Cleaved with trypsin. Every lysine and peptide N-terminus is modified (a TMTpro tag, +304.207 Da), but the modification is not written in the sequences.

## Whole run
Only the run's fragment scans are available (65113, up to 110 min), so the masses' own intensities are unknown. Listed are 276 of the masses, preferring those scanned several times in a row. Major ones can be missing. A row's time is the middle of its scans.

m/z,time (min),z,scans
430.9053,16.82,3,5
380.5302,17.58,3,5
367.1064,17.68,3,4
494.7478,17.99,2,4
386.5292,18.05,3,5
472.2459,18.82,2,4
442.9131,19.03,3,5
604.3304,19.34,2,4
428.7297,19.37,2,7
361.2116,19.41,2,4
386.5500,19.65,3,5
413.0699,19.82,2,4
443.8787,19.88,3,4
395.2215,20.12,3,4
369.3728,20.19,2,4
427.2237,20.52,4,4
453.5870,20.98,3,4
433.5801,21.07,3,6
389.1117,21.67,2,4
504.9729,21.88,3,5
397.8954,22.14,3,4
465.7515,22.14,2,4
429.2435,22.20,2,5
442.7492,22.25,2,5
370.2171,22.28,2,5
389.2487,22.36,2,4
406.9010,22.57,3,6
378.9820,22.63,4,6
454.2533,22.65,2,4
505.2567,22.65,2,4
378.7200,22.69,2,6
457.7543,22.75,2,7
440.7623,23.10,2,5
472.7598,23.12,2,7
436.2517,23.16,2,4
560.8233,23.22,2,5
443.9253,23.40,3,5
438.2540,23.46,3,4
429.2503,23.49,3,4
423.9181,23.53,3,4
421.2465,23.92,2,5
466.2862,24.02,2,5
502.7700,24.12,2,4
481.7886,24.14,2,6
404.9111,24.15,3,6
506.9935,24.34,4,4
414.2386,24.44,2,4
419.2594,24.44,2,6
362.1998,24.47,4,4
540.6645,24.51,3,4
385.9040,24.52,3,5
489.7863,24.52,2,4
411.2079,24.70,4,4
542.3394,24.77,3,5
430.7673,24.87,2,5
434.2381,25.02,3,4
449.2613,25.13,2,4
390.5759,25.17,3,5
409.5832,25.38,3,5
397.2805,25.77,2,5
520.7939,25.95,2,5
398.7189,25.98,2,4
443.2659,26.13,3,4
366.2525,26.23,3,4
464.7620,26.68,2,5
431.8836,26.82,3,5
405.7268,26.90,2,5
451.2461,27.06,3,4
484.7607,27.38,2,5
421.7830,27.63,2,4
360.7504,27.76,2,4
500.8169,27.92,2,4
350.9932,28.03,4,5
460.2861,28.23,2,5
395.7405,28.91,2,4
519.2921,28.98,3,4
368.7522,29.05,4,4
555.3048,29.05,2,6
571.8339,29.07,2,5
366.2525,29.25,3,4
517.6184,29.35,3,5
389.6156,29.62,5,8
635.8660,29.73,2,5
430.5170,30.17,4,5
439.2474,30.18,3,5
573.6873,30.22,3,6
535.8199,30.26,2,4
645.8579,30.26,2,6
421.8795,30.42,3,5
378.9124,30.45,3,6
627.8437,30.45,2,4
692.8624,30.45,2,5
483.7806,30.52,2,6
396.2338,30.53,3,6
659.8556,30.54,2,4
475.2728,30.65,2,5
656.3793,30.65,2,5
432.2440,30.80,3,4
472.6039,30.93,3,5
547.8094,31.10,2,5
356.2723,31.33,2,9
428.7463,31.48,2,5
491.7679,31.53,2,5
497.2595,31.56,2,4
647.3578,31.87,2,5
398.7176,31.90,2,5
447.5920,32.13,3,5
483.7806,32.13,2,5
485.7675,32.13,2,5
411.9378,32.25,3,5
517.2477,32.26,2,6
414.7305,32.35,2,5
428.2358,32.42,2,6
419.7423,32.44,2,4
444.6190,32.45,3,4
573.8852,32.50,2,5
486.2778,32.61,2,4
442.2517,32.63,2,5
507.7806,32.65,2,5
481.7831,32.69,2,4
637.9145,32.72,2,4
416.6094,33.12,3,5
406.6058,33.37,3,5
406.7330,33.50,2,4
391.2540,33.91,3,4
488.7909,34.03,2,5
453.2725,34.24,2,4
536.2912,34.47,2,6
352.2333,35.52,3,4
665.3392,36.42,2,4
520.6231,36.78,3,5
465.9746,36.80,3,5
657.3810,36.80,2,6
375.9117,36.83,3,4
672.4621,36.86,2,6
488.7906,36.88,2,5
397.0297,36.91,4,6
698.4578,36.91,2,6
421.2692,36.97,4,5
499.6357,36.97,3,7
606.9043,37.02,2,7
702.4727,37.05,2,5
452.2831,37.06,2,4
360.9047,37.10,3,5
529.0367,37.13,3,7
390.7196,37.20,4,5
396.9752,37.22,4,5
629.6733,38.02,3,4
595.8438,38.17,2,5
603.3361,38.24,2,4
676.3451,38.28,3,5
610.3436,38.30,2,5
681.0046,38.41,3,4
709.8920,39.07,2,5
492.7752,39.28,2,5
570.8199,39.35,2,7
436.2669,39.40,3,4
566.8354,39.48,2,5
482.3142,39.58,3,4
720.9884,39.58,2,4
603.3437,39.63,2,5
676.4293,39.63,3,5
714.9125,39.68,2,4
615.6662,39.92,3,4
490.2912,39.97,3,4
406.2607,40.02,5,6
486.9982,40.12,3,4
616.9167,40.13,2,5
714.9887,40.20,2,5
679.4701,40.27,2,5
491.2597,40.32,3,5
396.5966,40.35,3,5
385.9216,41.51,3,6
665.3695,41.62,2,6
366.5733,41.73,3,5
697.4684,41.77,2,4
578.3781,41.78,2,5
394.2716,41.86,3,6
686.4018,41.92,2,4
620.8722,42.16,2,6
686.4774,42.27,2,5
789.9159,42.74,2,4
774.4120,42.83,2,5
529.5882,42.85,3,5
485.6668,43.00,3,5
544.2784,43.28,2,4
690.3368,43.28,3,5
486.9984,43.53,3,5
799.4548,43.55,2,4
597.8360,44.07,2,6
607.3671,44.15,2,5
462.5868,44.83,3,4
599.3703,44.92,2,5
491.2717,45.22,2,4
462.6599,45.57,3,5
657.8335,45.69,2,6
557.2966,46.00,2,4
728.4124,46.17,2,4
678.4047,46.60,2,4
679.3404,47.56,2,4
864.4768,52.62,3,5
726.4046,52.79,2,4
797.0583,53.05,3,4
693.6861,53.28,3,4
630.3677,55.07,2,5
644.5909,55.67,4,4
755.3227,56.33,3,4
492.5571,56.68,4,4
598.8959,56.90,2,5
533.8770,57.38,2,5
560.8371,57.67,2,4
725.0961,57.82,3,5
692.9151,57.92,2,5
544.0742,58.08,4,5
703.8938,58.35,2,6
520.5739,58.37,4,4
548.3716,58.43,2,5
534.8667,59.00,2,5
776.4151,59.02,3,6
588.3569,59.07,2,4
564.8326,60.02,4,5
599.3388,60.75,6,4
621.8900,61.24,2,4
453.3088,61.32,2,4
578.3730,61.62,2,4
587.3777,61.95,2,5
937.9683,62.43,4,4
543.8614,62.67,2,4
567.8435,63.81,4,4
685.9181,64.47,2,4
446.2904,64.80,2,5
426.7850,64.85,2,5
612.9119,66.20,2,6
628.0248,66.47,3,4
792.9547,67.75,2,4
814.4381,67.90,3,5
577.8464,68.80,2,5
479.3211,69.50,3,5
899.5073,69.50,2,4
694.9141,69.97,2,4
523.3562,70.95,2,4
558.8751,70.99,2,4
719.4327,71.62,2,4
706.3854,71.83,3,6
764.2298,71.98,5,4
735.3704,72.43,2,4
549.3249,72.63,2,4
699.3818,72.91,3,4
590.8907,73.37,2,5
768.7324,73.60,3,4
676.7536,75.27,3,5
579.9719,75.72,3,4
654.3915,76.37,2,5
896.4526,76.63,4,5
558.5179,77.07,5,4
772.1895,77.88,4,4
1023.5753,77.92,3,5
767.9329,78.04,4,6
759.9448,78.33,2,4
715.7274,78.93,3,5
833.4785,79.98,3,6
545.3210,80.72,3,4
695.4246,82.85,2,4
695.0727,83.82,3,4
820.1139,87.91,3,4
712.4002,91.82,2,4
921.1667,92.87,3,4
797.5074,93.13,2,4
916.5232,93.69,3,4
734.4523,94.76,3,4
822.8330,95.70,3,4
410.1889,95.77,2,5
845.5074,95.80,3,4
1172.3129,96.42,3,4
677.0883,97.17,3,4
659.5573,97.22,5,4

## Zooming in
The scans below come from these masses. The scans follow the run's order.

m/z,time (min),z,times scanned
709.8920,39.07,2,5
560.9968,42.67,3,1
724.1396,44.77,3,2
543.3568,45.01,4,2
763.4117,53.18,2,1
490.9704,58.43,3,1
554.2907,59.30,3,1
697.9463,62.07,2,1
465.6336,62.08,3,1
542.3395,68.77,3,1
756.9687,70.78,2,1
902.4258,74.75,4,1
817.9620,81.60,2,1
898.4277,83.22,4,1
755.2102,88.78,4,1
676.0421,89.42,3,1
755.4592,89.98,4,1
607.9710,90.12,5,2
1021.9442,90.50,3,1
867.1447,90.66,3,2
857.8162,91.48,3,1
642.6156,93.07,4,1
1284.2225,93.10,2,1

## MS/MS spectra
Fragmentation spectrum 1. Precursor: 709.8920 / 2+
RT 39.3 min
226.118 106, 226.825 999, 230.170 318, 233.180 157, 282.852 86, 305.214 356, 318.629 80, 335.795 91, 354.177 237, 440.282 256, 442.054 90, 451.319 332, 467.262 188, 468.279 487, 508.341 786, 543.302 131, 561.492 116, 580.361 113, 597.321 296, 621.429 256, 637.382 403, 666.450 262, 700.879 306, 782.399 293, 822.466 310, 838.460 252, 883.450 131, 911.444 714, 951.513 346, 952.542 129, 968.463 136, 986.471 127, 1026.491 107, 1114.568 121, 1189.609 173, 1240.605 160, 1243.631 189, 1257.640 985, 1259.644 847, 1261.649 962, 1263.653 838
Ion assignments: 451.32 -> y1 +K, 508.34 -> y2 +G, 637.38 -> y3 +E, 822.47 -> y5 +NA, 951.51 -> y6 +E, 468.28 -> b1 +Y, 597.32 -> b2 +E, 782.40 -> b4 +NA, 911.44 -> b5 +E, 968.46 -> b6 +G, 440.28 -> a1, 883.45 -> a5, 700.88 -> prec-H2O 2+, 305.21 -> intact tag
Peptide candidates:
#1 YENAEGK: firm

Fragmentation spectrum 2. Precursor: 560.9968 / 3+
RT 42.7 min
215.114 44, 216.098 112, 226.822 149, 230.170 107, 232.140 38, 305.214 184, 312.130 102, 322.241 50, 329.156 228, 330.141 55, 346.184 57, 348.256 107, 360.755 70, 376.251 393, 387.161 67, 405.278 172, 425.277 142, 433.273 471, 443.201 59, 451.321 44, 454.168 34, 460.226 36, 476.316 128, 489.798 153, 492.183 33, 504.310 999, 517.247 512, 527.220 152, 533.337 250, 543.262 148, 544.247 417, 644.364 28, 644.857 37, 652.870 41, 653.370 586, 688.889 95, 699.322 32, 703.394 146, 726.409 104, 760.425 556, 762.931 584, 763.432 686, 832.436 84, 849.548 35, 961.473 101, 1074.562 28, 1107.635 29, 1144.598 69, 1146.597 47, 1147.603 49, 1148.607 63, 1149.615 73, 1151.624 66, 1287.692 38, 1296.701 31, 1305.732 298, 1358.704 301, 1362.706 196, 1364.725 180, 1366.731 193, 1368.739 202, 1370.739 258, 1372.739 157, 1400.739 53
Ion assignments: 360.76 -> y3 2+ +IKR, 849.55 -> y4 +E, 425.28 -> y4 2+, 489.80 -> y5 2+ +E, 1107.64 -> y6 +E, 1305.73 -> y8 +PT, 653.37 -> y8 2+, 376.25 -> b1 +A, 703.39 -> b4 +PTE, 832.44 -> b5 +E, 961.47 -> b6 +E, 1074.56 -> b7 +I, 644.36 -> y8-H2O 2+, 644.86 -> y8-NH3 2+, 348.26 -> a1, 699.32 -> internal-PTEEEI, 305.21 -> intact tag
Peptide candidates:
#1 APTEEEIKR: firm

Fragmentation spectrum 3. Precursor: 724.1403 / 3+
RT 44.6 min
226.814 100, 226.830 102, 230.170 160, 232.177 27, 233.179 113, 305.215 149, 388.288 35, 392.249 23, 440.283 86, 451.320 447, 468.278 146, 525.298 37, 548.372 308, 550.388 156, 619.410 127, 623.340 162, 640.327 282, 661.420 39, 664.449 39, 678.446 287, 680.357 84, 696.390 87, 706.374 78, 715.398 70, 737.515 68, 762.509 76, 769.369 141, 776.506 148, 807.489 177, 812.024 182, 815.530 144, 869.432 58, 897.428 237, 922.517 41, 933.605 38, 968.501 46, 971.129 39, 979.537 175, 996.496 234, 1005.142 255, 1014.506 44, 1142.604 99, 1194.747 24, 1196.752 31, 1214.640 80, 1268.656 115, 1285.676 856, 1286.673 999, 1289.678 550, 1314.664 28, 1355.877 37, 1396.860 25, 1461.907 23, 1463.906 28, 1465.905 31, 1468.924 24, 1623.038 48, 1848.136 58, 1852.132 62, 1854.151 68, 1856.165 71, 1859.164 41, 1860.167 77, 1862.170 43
Ion assignments: 451.32 -> y1 +K, 548.37 -> y2 +P, 619.41 -> y3 +A, 815.53 -> y5 +PV, 737.52 -> b1 +K, 1355.88 -> b4 +GKE, 678.45 -> b4 2+, 776.51 -> b6 2+ +PV, 1623.04 -> b7 +A, 812.02 -> b7 2+, 305.22 -> intact tag
Peptide candidates:
#1 KGKEPVAPK: firm
Probable second peptide in the scan: YGDEQVK, charge 2, m/z 723.91; its peaks: 525.30 -> b2, 550.39 -> y2, 640.33 -> b3, 769.37 -> b4, 807.49 -> y4, 897.43 -> b5, 922.52 -> y5, 979.54 -> y6, 996.50 -> b6

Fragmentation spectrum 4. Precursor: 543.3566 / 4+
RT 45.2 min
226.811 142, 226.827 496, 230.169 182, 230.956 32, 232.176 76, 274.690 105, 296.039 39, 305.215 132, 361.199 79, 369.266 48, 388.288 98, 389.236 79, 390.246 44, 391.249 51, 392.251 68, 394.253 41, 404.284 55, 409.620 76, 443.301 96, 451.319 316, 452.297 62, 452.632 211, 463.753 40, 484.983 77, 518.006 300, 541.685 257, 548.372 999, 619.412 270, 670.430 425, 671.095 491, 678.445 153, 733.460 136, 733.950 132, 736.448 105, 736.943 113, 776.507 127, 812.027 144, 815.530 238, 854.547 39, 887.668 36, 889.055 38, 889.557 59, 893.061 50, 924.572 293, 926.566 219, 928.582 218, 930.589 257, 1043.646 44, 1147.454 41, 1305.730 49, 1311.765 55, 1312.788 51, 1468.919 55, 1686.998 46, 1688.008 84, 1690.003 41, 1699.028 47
Same neutral mass as scan 3, in a different charge state. Recurring here: that scan's b4 2+, b6 2+, b7 2+, y1, y2, y3 and y5.
Ion assignments: 451.32 -> y1 +K, 548.37 -> y2 +P, 274.69 -> y2 2+, 619.41 -> y3 +A, 815.53 -> y5 +PV, 369.27 -> b1 2+ +K, 409.62 -> b3 3+ +GK, 678.45 -> b4 2+ +E, 452.63 -> b4 3+, 484.98 -> b5 3+ +P, 776.51 -> b6 2+ +V, 518.01 -> b6 3+, 812.03 -> b7 2+ +A, 541.69 -> b7 3+, 926.57 -> y6-H2O, 305.22 -> intact tag
Peptide candidates:
#1 KGKEPVAPK: firm

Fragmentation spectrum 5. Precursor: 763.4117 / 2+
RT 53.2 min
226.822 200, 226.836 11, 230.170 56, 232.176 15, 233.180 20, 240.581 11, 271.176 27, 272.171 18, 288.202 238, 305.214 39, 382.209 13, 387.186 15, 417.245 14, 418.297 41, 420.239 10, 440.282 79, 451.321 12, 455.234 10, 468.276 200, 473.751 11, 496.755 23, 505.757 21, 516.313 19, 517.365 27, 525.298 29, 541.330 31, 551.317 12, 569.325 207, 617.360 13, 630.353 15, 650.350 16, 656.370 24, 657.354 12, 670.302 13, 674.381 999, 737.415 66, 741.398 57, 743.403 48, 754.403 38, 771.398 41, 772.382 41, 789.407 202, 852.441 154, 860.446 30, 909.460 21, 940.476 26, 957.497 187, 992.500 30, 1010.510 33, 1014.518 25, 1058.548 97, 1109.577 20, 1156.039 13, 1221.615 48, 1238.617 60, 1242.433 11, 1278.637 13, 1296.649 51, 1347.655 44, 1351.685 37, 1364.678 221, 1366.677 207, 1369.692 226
Ion assignments: 288.20 -> y2 +LR, 417.25 -> y3 +E, 516.31 -> y4 +V, 617.36 -> y5 +T, 674.38 -> y6 +G, 789.41 -> y7 +N(deam), 860.45 -> y8 +A, 957.50 -> y9 +P, 1058.55 -> y10 +T, 468.28 -> b1 +Y, 569.33 -> b2 +T, 737.42 -> b4 +PA, 852.44 -> b5 +N(deam), 909.46 -> b6 +G, 1010.51 -> b7 +T, 1109.58 -> b8 +V, 1238.62 -> b9 +E, 271.18 -> y2-NH3, 656.37 -> y6-H2O, 657.35 -> y6-NH3, 771.40 -> y7-H2O, 772.38 -> y7-NH3, 940.48 -> y9-NH3, 551.32 -> b2-H2O, 992.50 -> b7-H2O, 440.28 -> a1, 541.33 -> a2, 754.40 -> prec-H2O 2+, 387.19 -> internal-GTVE, 305.21 -> intact tag
Peptide candidates:
#1 YTPAN(deam)GTVELR: firm

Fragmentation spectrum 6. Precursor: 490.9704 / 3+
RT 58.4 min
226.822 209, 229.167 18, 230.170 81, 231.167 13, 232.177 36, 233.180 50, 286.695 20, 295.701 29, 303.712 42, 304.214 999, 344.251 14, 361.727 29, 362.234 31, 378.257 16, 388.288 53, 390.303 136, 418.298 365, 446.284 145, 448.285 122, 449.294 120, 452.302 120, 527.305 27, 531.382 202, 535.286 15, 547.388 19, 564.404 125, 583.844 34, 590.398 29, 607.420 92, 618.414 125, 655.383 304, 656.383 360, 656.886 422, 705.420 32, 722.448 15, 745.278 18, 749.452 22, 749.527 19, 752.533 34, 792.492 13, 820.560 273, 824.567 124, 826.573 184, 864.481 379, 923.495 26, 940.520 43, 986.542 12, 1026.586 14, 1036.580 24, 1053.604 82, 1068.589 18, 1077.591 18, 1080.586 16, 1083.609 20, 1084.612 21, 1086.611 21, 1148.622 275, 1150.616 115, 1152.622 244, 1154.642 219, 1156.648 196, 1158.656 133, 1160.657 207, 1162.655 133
Ion assignments: 607.42 -> y2 +KR, 304.21 -> y2 2+, 722.45 -> y3 +D, 361.73 -> y3 2+, 940.52 -> y5 +SM, 1053.60 -> y6 +L, 527.31 -> y6 2+, 418.30 -> b1 +I, 531.38 -> b2 +L, 618.41 -> b3 +S, 749.45 -> b4 +M, 864.48 -> b5 +D, 590.40 -> y2-NH3, 295.70 -> y2-NH3 2+, 705.42 -> y3-NH3, 923.50 -> y5-NH3, 1036.58 -> y6-NH3, 390.30 -> a1
Peptide candidates:
#1 ILSMDKR: firm

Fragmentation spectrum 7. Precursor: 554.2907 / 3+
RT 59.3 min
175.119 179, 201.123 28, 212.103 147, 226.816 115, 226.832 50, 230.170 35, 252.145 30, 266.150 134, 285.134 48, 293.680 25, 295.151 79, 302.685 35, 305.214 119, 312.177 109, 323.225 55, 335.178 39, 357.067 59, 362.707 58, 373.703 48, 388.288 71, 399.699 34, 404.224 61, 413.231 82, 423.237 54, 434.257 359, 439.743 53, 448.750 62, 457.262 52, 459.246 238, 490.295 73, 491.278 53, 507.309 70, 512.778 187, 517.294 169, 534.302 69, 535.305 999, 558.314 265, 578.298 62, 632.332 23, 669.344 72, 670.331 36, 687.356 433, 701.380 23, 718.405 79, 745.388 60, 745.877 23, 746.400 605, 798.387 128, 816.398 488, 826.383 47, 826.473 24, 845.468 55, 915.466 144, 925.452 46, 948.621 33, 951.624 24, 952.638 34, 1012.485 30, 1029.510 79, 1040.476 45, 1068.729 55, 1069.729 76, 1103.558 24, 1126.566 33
Ion assignments: 175.12 -> y1 +R, 312.18 -> y2 +H, 459.25 -> y3 +F, 558.31 -> y4 +V, 687.36 -> y5 +E, 816.40 -> y6 +E, 915.47 -> y7 +V, 1029.51 -> y8 +N, 1126.57 -> y9 +P, 434.26 -> b1 +E, 535.31 -> b2 +T, 746.40 -> b4 +PN, 845.47 -> b5 +V, 1103.56 -> b7 +EE, 295.15 -> y2-NH3, 669.34 -> y5-H2O, 670.33 -> y5-NH3, 335.18 -> y5-H2O 2+, 798.39 -> y6-H2O, 399.70 -> y6-H2O 2+, 1012.49 -> y8-NH3, 517.29 -> b2-H2O, 507.31 -> a2, 718.41 -> a4, 212.10 -> internal-PN, 285.13 -> internal-FH, 305.21 -> intact tag
Peptide candidates:
#1 ETPNVEEVFHR: firm

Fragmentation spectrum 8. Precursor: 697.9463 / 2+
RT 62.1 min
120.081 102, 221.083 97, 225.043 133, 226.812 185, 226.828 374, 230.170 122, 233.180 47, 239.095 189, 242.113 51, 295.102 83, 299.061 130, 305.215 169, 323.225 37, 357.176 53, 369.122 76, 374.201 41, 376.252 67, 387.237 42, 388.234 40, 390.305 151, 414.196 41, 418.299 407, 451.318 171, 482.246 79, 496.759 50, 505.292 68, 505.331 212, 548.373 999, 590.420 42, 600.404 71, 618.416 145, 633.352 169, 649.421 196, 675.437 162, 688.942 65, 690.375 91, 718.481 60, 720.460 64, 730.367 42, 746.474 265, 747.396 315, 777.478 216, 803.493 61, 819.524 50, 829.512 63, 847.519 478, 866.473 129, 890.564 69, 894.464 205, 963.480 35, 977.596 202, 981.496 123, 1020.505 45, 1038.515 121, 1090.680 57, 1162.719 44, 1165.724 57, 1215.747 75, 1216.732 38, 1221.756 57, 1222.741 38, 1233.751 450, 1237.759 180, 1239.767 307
Ion assignments: 451.32 -> y1 +K, 548.37 -> y2 +P, 649.42 -> y3 +T, 720.46 -> y4 +A, 777.48 -> y5 +G, 890.56 -> y6 +L, 977.60 -> y7 +S, 418.30 -> b1 +L, 505.33 -> b2 +S, 618.42 -> b3 +L, 675.44 -> b4 +G, 746.47 -> b5 +A, 847.52 -> b6 +T, 600.40 -> b3-H2O, 829.51 -> b6-H2O, 390.31 -> a1, 590.42 -> a3, 718.48 -> a5, 819.52 -> a6, 688.94 -> prec-H2O 2+, 305.22 -> intact tag
Peptide candidates:
#1 LSLGATPK: firm

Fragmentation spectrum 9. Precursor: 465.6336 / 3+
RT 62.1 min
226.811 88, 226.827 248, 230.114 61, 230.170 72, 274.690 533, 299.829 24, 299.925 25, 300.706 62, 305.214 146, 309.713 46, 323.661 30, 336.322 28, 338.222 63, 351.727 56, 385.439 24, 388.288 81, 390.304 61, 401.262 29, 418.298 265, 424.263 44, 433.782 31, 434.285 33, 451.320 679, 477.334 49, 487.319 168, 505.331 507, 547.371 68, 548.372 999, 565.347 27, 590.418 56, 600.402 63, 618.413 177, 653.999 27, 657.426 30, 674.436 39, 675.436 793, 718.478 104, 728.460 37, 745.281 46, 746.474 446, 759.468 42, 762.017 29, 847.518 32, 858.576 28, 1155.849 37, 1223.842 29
Same neutral mass as scan 8, in a different charge state and at about the same time. Shared peaks include that scan's b1, b2, b3, b4, b5, b6, y1 and y2.
Ion assignments: 451.32 -> y1 +K, 548.37 -> y2 +P, 274.69 -> y2 2+, 418.30 -> b1 +L, 505.33 -> b2 +S, 618.41 -> b3 +L, 675.44 -> b4 +G, 746.47 -> b5 +A, 847.52 -> b6 +T, 351.73 -> y4-H2O 2+, 759.47 -> y5-H2O, 487.32 -> b2-H2O, 600.40 -> b3-H2O, 657.43 -> b4-H2O, 728.46 -> b5-H2O, 390.30 -> a1, 477.33 -> a2, 590.42 -> a3, 718.48 -> a5, 230.11 -> internal-GAT, 305.21 -> intact tag
Peptide candidates:
#1 LSLGATPK: firm

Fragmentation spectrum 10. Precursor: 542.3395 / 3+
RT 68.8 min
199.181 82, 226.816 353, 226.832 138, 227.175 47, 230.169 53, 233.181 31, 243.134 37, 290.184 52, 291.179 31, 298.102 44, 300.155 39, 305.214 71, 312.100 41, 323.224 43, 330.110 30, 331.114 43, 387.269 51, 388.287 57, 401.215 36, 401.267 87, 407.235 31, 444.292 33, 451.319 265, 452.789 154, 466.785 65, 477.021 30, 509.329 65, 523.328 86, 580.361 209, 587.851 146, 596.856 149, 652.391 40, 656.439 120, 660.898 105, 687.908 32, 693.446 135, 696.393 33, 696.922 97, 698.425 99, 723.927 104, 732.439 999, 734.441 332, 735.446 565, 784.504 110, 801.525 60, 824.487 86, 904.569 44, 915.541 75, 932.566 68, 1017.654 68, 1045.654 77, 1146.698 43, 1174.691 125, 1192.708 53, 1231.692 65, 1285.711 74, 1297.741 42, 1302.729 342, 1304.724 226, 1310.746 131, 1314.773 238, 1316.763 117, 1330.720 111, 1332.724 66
Ion assignments: 451.32 -> y1 +K, 580.36 -> y2 +E, 693.45 -> y3 +L, 824.49 -> y4 +M, 801.53 -> b4, 401.27 -> b4 2+, 932.57 -> b5 +M, 466.79 -> b5 2+, 1045.65 -> b6 +L, 523.33 -> b6 2+, 1174.69 -> b7 +E, 587.85 -> b7 2+, 656.44 -> b3-NH3, 784.50 -> b4-NH3, 915.54 -> b5-NH3, 904.57 -> a5, 1017.65 -> a6, 1146.70 -> a7, 305.21 -> intact tag
Peptide candidates:
#1 RVLQMLEK: good

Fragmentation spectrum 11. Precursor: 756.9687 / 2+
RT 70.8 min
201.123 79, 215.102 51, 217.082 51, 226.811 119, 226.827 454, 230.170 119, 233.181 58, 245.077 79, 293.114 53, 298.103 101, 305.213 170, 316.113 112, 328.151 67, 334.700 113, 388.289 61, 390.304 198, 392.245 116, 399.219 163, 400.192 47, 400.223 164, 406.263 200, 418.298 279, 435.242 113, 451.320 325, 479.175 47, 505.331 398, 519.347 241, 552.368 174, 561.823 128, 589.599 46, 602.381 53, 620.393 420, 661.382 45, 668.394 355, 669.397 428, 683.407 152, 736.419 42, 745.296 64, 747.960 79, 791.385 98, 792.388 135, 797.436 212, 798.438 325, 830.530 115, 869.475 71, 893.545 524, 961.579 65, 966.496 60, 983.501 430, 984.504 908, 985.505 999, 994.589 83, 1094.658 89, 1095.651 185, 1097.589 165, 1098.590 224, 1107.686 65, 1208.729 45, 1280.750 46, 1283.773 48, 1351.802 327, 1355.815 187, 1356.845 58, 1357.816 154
Ion assignments: 451.32 -> y1 +K, 552.37 -> y2 +T, 683.41 -> y3 +M, 893.55 -> y5 +PL, 994.59 -> y6 +T, 1107.69 -> y7 +L, 406.26 -> b1 +T, 519.35 -> b2 +L, 620.39 -> b3 +T, 830.53 -> b5 +PL, 961.58 -> b6 +M, 602.38 -> b3-H2O, 747.96 -> prec-H2O 2+, 305.21 -> intact tag
Peptide candidates:
#1 TLTPLMTK: firm

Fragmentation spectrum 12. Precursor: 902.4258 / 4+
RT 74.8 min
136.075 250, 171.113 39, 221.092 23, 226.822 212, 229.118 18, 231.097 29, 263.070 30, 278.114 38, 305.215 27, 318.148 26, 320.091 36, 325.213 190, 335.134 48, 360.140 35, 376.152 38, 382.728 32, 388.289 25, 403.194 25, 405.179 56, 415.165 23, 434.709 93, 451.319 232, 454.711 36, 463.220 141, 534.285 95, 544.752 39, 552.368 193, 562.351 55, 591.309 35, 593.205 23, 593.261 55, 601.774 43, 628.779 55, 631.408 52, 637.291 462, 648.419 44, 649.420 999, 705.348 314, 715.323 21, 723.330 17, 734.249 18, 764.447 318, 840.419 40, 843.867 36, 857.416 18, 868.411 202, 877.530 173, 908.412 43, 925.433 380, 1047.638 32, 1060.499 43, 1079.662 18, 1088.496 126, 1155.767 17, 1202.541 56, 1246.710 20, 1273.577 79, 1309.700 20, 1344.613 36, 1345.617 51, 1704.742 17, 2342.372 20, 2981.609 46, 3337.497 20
Ion assignments: 451.32 -> y1 +K, 552.37 -> y2 +T, 649.42 -> y3 +P, 325.21 -> y3 2+, 764.45 -> y4 +D, 382.73 -> y4 2+, 877.53 -> y5 +L, 1047.64 -> y7 +GI, 1309.70 -> y9 +DM(ox), 534.29 -> b3 +GGD, 591.31 -> b4 +G, 705.35 -> b5 +N, 868.41 -> b6 +Y, 925.43 -> b7 +G, 1088.50 -> b8 +Y, 1202.54 -> b9 +N, 1273.58 -> b10 +A, 1344.61 -> b11 +A, 631.41 -> y3-H2O, 908.41 -> b7-NH3, 840.42 -> a6, 1060.50 -> a8, 171.11 -> internal-GI, 221.09 -> internal-YG, 229.12 -> internal-ID, 231.10 -> internal-TE, 263.07 -> internal-DM(ox), 278.11 -> internal-NY, 318.15 -> internal-M(ox)GI, 320.09 -> internal-DM(ox)G, 335.13 -> internal-GNY, 360.14 -> internal-TEE, 376.15 -> internal-M(ox)ID, 136.08 -> imm(Y), 305.22 -> intact tag, 1345.62 -> b11 iso1
Peptide candidates:
#1 GGDGNYGYNAATEEYGNM(ox)IDM(ox)GILDPTK: firm

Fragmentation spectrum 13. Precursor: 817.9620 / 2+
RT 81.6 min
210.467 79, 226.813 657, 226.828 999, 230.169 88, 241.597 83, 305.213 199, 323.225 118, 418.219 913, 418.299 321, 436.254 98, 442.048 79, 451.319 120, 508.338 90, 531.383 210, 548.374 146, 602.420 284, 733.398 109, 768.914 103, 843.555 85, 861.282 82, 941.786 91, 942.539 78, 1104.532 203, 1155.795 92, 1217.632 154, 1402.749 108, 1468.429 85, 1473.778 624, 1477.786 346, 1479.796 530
Ion assignments: 418.22 -> y3 +WGR, 1104.53 -> y10, 1217.63 -> y11 +L, 418.30 -> b1 +L, 531.38 -> b2 +L, 602.42 -> b3 +A, 843.56 -> b5 +LQ, 305.21 -> intact tag
Peptide candidates:
#1 LLALQSTADWGR: good

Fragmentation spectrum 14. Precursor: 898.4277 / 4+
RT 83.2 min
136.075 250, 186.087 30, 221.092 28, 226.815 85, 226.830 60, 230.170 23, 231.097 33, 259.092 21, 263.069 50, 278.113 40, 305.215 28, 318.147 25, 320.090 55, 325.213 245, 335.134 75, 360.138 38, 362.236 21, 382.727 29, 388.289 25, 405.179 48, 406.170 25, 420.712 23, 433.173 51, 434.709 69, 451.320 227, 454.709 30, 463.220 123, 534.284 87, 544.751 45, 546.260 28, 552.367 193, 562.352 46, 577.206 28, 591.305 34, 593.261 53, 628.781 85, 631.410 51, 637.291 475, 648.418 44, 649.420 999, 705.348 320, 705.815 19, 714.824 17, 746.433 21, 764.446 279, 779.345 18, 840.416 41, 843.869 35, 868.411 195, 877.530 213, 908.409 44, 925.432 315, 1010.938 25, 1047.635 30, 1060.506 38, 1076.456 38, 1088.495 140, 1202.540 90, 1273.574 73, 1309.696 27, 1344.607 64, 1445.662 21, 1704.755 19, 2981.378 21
Relative to scan 12, this peptide measures about 15.99 Da lighter. Shared peaks include scan 12's y2, y3, y3 2+, y4, y4 2+, y5, y7 and y9.
Ion assignments: 451.32 -> y1 +K, 552.37 -> y2 +T, 649.42 -> y3 +P, 325.21 -> y3 2+, 764.45 -> y4 +D, 382.73 -> y4 2+, 877.53 -> y5 +L, 1047.64 -> y7 +GI, 1309.70 -> y9 +DM(ox), 362.24 -> b1 +G, 534.28 -> b3 +GD, 591.31 -> b4 +G, 705.35 -> b5 +N, 868.41 -> b6 +Y, 925.43 -> b7 +G, 1088.50 -> b8 +Y, 1202.54 -> b9 +N, 1273.57 -> b10 +A, 1344.61 -> b11 +A, 1445.66 -> b12 +T, 631.41 -> y3-H2O, 746.43 -> y4-H2O, 908.41 -> b7-NH3, 840.42 -> a6, 1060.51 -> a8, 186.09 -> internal-NA, 221.09 -> internal-YG, 231.10 -> internal-TE, 259.09 -> internal-EE, 263.07 -> internal-DM(ox), 278.11 -> internal-NY, 318.15 -> internal-M(ox)GI, 320.09 -> internal-DM(ox)G, 335.13 -> internal-GNY, 360.14 -> internal-TEE, 406.17 -> internal-GYNA, 433.17 -> internal-IDM(ox)G, 136.08 -> imm(Y), 305.22 -> intact tag
Peptide candidates:
#1 GGDGNYGYNAATEEYGNMIDM(ox)GILDPTK: good

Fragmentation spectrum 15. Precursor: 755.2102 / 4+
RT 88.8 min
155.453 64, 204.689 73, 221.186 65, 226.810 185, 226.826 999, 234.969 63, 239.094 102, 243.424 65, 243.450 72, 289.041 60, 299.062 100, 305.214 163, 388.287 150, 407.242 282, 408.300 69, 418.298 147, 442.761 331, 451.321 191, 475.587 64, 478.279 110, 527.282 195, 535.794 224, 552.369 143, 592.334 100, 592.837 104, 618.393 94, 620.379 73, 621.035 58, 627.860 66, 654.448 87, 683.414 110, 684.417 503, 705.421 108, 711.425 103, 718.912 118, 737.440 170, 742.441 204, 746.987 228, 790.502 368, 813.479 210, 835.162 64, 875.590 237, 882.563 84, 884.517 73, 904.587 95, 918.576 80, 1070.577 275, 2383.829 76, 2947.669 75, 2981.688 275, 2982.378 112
Ion assignments: 451.32 -> y1 +K, 552.37 -> y2 +T, 875.59 -> y5 +PLI, 654.45 -> y6 2+ +K, 746.99 -> y8 2+ +GQ, 790.50 -> y9 2+ +S, 882.56 -> y11 2+ +AI, 418.30 -> b1 +L, 742.44 -> b4 +LD(-h2o)N, 813.48 -> b5 +A, 884.52 -> b6 +A, 1070.58 -> b8 +AD, 618.39 -> internal-GQK, 705.42 -> internal-SGQK, 305.21 -> intact tag
Peptide candidates:
#1 LLD(-h2o)NAAADLAAISGQKPLITK: good

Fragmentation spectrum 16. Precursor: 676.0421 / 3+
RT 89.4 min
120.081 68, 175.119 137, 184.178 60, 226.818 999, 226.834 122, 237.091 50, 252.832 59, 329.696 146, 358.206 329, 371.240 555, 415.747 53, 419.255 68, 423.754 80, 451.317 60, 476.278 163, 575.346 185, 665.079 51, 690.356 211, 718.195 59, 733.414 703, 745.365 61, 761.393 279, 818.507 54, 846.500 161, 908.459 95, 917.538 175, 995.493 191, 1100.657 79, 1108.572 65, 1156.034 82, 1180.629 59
Ion assignments: 175.12 -> y1 +R, 371.24 -> y3 +PV, 690.36 -> y6 +GFD, 761.39 -> y7 +A, 908.46 -> y8 +F, 995.49 -> y9 +S, 1108.57 -> y10 +L, 419.26 -> b1 +N, 476.28 -> b2 +G, 575.35 -> b3 +V, 733.41 -> b5 +TG, 846.50 -> b6 +I, 917.54 -> b7 +A, 818.51 -> a6, 120.08 -> imm(F)
Peptide candidates:
#1 NGVTGIALSFAGFDPVR as its M+1 isotope: firm

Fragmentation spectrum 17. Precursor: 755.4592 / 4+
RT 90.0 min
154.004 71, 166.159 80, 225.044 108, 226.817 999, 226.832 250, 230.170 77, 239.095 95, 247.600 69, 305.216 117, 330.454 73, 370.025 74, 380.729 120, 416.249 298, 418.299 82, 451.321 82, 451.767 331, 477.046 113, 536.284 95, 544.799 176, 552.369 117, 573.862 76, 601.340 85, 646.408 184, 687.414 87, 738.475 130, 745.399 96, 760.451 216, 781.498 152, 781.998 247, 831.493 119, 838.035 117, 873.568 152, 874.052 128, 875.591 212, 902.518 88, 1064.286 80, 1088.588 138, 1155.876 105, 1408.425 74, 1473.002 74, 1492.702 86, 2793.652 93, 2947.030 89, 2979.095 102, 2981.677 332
Relative to scan 15, the neutral mass is about 1.00 Da heavier. Shared peaks include that scan's b1, y1, y2 and y5.
Ion assignments: 451.32 -> y1 +K, 552.37 -> y2 +T, 875.59 -> y5 +PLI, 738.48 -> y8 2+ +GQ(-nh3)K, 782.00 -> y9 2+ +S, 874.05 -> y11 2+ +AI, 418.30 -> b1 +L, 646.41 -> b3 +LD, 760.45 -> b4 +N, 831.49 -> b5 +A, 902.52 -> b6 +A, 1088.59 -> b8 +AD, 305.22 -> intact tag
Peptide candidates:
#1 LLDNAAADLAAISGQ(-nh3)KPLITK: fair

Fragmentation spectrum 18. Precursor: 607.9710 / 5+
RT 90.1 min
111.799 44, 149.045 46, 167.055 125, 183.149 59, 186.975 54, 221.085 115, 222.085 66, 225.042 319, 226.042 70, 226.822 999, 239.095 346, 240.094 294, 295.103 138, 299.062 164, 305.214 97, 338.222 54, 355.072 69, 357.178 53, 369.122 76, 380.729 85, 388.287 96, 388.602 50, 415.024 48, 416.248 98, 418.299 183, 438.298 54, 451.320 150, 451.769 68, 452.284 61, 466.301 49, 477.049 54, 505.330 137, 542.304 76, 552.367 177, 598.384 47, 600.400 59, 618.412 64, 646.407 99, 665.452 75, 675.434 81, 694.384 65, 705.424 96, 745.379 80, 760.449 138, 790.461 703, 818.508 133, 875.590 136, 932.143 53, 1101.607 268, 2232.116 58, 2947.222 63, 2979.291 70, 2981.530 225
Against scan 15, this peptide measures about 18.01 Da heavier. The peaks in common include scan 15's b1, y1, y2 and y5. Moved by the same mass: that scan's b4 to 760.45.
Ion assignments: 451.32 -> y1 +K, 552.37 -> y2 +T, 665.45 -> y3 +I, 875.59 -> y5 +PL, 438.30 -> y5 2+, 418.30 -> b1 +L, 646.41 -> b3 +LD, 760.45 -> b4 +N, 618.41 -> a3, 305.21 -> intact tag
Peptide candidates:
#1 LLDNAAADLAAISGQKPLITK: good

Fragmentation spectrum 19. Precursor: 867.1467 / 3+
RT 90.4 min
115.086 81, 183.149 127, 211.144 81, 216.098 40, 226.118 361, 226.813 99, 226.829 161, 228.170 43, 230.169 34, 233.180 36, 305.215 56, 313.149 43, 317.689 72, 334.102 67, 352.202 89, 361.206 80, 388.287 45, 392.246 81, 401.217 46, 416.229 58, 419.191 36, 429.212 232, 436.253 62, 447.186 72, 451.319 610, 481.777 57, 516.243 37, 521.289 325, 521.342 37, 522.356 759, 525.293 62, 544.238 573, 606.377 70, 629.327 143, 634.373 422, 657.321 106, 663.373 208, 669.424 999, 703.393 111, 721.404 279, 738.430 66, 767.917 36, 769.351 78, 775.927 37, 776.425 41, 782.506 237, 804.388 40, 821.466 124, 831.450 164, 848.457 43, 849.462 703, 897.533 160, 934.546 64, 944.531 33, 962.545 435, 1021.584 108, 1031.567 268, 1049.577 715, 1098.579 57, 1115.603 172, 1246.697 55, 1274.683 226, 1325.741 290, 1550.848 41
Ion assignments: 451.32 -> y1 +K, 522.36 -> y2 +A, 669.42 -> y3 +F, 782.51 -> y4 +I, 897.53 -> y5 +D, 1115.60 -> y6 +W(diox), 1325.74 -> y8 +PL, 663.37 -> y8 2+, 1550.85 -> y10 +PQ, 775.93 -> y10 2+, 392.25 -> b1 +S, 521.29 -> b2 +E, 634.37 -> b3 +L, 721.40 -> b4 +S, 849.46 -> b5 +Q, 962.55 -> b6 +L, 1049.58 -> b7 +S, 1274.68 -> b9 +PQ, 1098.58 -> y6-NH3, 703.39 -> b4-H2O, 831.45 -> b5-H2O, 944.53 -> b6-H2O, 1031.57 -> b7-H2O, 606.38 -> a3, 821.47 -> a5, 934.55 -> a6, 1021.58 -> a7, 1246.70 -> a9, 183.15 -> internal-PL-CO, 211.14 -> internal-PL, 216.10 -> internal-SQ, 226.12 -> internal-PQ, 313.15 -> internal-SPQ, 334.10 -> internal-W(diox)D, 429.21 -> internal-PLW(diox), 436.25 -> internal-PQPL, 447.19 -> internal-LW(diox)D, 544.24 -> internal-PLW(diox)D, 657.32 -> internal-PLW(diox)DI, 769.35 -> internal-PQPLW(diox)D, 804.39 -> internal-PLW(diox)DIF, 305.22 -> intact tag, 776.43 -> y10 2+ iso1
Peptide candidates:
#1 SELSQLSPQPLW(diox)DIFAK: good

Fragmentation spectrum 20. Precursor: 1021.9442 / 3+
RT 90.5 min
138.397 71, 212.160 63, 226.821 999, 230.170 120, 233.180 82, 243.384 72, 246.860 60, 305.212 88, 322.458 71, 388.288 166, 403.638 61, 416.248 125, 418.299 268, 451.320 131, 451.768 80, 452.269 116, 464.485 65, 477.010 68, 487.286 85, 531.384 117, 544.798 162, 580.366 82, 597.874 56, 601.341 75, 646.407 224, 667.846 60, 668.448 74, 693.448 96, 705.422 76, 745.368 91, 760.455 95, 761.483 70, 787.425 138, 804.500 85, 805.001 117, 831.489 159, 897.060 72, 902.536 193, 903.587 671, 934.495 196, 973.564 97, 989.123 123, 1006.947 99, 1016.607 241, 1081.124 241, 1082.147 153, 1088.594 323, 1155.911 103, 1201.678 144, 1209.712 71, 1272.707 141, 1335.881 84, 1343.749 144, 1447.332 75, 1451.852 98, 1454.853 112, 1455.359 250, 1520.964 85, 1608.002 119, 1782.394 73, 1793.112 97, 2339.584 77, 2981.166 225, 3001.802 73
Relative to scan 18, the neutral mass is about 27.99 Da heavier. Recurring here: scan 18's b1, b3, b4 and y1. Moved by the same mass: scan 18's y2 to 580.37, y3 to 693.45, y5 to 903.59.
Ion assignments: 451.32 -> y1 +K, 580.37 -> y2 +T(fo), 693.45 -> y3 +I, 903.59 -> y5 +PL, 1335.88 -> y6 +K, 668.45 -> y6 2+, 1520.96 -> y8 +GQ, 1608.00 -> y9 +S, 804.50 -> y9 2+, 1209.71 -> y18 2+, 418.30 -> b1 +L, 531.38 -> b2 +L, 646.41 -> b3 +D, 760.46 -> b4 +N, 831.49 -> b5 +A, 902.54 -> b6 +A, 973.56 -> b7 +A, 1088.59 -> b8 +D, 1201.68 -> b9 +L, 1272.71 -> b10 +A, 1343.75 -> b11 +A, 1081.12 -> b16 2+, 705.42 -> internal-SGQK, 305.21 -> intact tag, 805.00 -> y9 2+ iso1
Peptide candidates:
#1 LLDNAAADLAAISGQKPLIT(fo)K: good

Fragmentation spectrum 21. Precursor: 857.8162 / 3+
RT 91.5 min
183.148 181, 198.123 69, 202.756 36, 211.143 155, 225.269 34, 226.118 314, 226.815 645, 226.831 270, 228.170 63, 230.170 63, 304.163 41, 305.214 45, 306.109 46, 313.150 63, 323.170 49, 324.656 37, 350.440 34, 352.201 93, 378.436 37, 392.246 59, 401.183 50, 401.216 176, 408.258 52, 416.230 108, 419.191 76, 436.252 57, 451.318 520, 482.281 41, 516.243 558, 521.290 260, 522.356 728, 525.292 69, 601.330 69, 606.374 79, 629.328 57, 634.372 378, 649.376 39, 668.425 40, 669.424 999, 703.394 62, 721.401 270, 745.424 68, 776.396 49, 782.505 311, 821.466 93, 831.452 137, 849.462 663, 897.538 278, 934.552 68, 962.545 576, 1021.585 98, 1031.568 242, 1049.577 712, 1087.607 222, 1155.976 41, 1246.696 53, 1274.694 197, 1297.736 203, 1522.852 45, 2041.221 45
Relative to scan 19, this peptide measures about 27.99 Da lighter. Recurring here: scan 19's b6, b7, b9, y1, y2, y3, y4 and y5. Shifted by that mass, divided by the ion's charge: that scan's y6 to 1087.61, y8 to 1297.74, y8 2+ to 649.38, y10 to 1522.85.
Ion assignments: 451.32 -> y1 +K, 522.36 -> y2 +A, 669.42 -> y3 +F, 782.51 -> y4 +I, 897.54 -> y5 +D, 1087.61 -> y6 +W(kyn), 1297.74 -> y8 +PL, 649.38 -> y8 2+, 1522.85 -> y10 +PQ, 392.25 -> b1 +S, 521.29 -> b2 +E, 634.37 -> b3 +L, 721.40 -> b4 +S, 849.46 -> b5 +Q, 962.55 -> b6 +L, 1049.58 -> b7 +S, 1274.69 -> b9 +PQ, 703.39 -> b4-H2O, 831.45 -> b5-H2O, 1031.57 -> b7-H2O, 606.37 -> a3, 821.47 -> a5, 934.55 -> a6, 1021.59 -> a7, 1246.70 -> a9, 183.15 -> internal-PL-CO, 198.12 -> internal-PQ-CO, 211.14 -> internal-PL, 226.12 -> internal-PQ, 304.16 -> internal-LW(kyn), 306.11 -> internal-W(kyn)D, 313.15 -> internal-SPQ, 323.17 -> internal-PQP, 401.22 -> internal-PLW(kyn), 419.19 -> internal-LW(kyn)D, 436.25 -> internal-PQPL, 516.24 -> internal-PLW(kyn)D, 629.33 -> internal-PLW(kyn)DI, 776.40 -> internal-PLW(kyn)DIF, 305.21 -> intact tag
Peptide candidates:
#1 SELSQLSPQPLW(kyn)DIFAK: good

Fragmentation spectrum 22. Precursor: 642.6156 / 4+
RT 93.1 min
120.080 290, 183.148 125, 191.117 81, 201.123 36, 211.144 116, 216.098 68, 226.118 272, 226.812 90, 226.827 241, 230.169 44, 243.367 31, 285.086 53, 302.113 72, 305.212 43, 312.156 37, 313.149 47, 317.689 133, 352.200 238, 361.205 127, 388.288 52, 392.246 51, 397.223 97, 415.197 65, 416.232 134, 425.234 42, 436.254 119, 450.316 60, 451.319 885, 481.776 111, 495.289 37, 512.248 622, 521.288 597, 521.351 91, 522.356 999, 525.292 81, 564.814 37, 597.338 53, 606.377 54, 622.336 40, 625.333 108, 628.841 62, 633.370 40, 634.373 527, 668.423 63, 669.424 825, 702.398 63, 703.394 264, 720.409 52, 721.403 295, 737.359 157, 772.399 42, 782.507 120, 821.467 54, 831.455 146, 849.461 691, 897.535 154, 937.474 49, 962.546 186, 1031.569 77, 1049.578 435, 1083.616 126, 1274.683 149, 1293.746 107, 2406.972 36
Compared with scan 21, this peptide measures about 3.99 Da lighter. Shared peaks include that scan's b6, b7, b9, y1, y2, y3, y4 and y5. Moved by the same mass: scan 21's y6 to 1083.62, y8 to 1293.75.
Ion assignments: 451.32 -> y1 +K, 522.36 -> y2 +A, 669.42 -> y3 +F, 782.51 -> y4 +I, 897.54 -> y5 +D, 1083.62 -> y6 +W, 1293.75 -> y8 +PL, 392.25 -> b1 +S, 521.29 -> b2 +E, 634.37 -> b3 +L, 721.40 -> b4 +S, 849.46 -> b5 +Q, 962.55 -> b6 +L, 1049.58 -> b7 +S, 1274.68 -> b9 +PQ, 702.40 -> y9-H2O 2+, 703.39 -> b4-H2O, 831.46 -> b5-H2O, 1031.57 -> b7-H2O, 606.38 -> a3, 821.47 -> a5, 183.15 -> internal-PL-CO, 201.12 -> internal-LS, 211.14 -> internal-PL, 216.10 -> internal-SQ, 226.12 -> internal-PQ, 302.11 -> internal-WD, 313.15 -> internal-SPQ, 397.22 -> internal-PLW, 415.20 -> internal-LWD, 436.25 -> internal-PQPL, 512.25 -> internal-PLWD, 622.34 -> internal-PQPLW, 625.33 -> internal-PLWDI, 737.36 -> internal-PQPLWD, 772.40 -> internal-PLWDIF, 120.08 -> imm(F), 305.21 -> intact tag
Peptide candidates:
#1 SELSQLSPQPLWDIFAK: firm

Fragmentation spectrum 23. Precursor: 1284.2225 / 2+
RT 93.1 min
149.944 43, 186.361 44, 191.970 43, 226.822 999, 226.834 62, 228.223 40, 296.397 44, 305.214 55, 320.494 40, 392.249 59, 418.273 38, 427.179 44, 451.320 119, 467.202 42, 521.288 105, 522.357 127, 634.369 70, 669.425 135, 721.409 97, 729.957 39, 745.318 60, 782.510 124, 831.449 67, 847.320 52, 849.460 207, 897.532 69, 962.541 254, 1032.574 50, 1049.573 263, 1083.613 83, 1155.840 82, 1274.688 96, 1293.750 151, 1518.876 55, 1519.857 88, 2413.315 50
The same neutral mass as scan 22, at another charge and at about the same time. Recurring here: that scan's b9, y1, y2, y3, y4, y5, y6 and y8.
Ion assignments: 451.32 -> y1 +K, 522.36 -> y2 +A, 669.43 -> y3 +F, 782.51 -> y4 +I, 897.53 -> y5 +D, 1083.61 -> y6 +W, 1293.75 -> y8 +PL, 1518.88 -> y10 +PQ, 392.25 -> b1 +S, 521.29 -> b2 +E, 634.37 -> b3 +L, 721.41 -> b4 +S, 849.46 -> b5 +Q, 962.54 -> b6 +L, 1049.57 -> b7 +S, 1274.69 -> b9 +PQ, 831.45 -> b5-H2O, 305.21 -> intact tag
Peptide candidates:
#1 SELSQLSPQPLWDIFAK: firm

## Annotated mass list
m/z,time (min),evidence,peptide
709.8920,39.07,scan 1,YENAEGK
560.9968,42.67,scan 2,APTEEEIKR
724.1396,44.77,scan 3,KGKEPVAPK
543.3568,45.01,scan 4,KGKEPVAPK
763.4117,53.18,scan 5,YTPAN(deam)GTVELR
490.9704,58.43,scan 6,ILSMDKR
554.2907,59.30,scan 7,ETPNVEEVFHR
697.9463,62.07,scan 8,LSLGATPK
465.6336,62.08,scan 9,LSLGATPK
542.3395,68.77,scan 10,RVLQMLEK
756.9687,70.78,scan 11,TLTPLMTK
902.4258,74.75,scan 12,GGDGNYGYNAATEEYGNM(ox)IDM(ox)GILDPTK
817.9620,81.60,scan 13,LLALQSTADWGR
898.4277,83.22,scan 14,GGDGNYGYNAATEEYGNMIDM(ox)GILDPTK
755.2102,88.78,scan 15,LLD(-h2o)NAAADLAAISGQKPLITK
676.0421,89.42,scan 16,NGVTGIALSFAGFDPVR as its M+1 isotope
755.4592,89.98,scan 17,LLDNAAADLAAISGQ(-nh3)KPLITK (uncertain)
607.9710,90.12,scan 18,LLDNAAADLAAISGQKPLITK
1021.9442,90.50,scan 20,LLDNAAADLAAISGQKPLIT(fo)K
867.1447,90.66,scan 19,SELSQLSPQPLW(diox)DIFAK
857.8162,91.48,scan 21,SELSQLSPQPLW(kyn)DIFAK
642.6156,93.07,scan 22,SELSQLSPQPLWDIFAK
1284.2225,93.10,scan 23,SELSQLSPQPLWDIFAK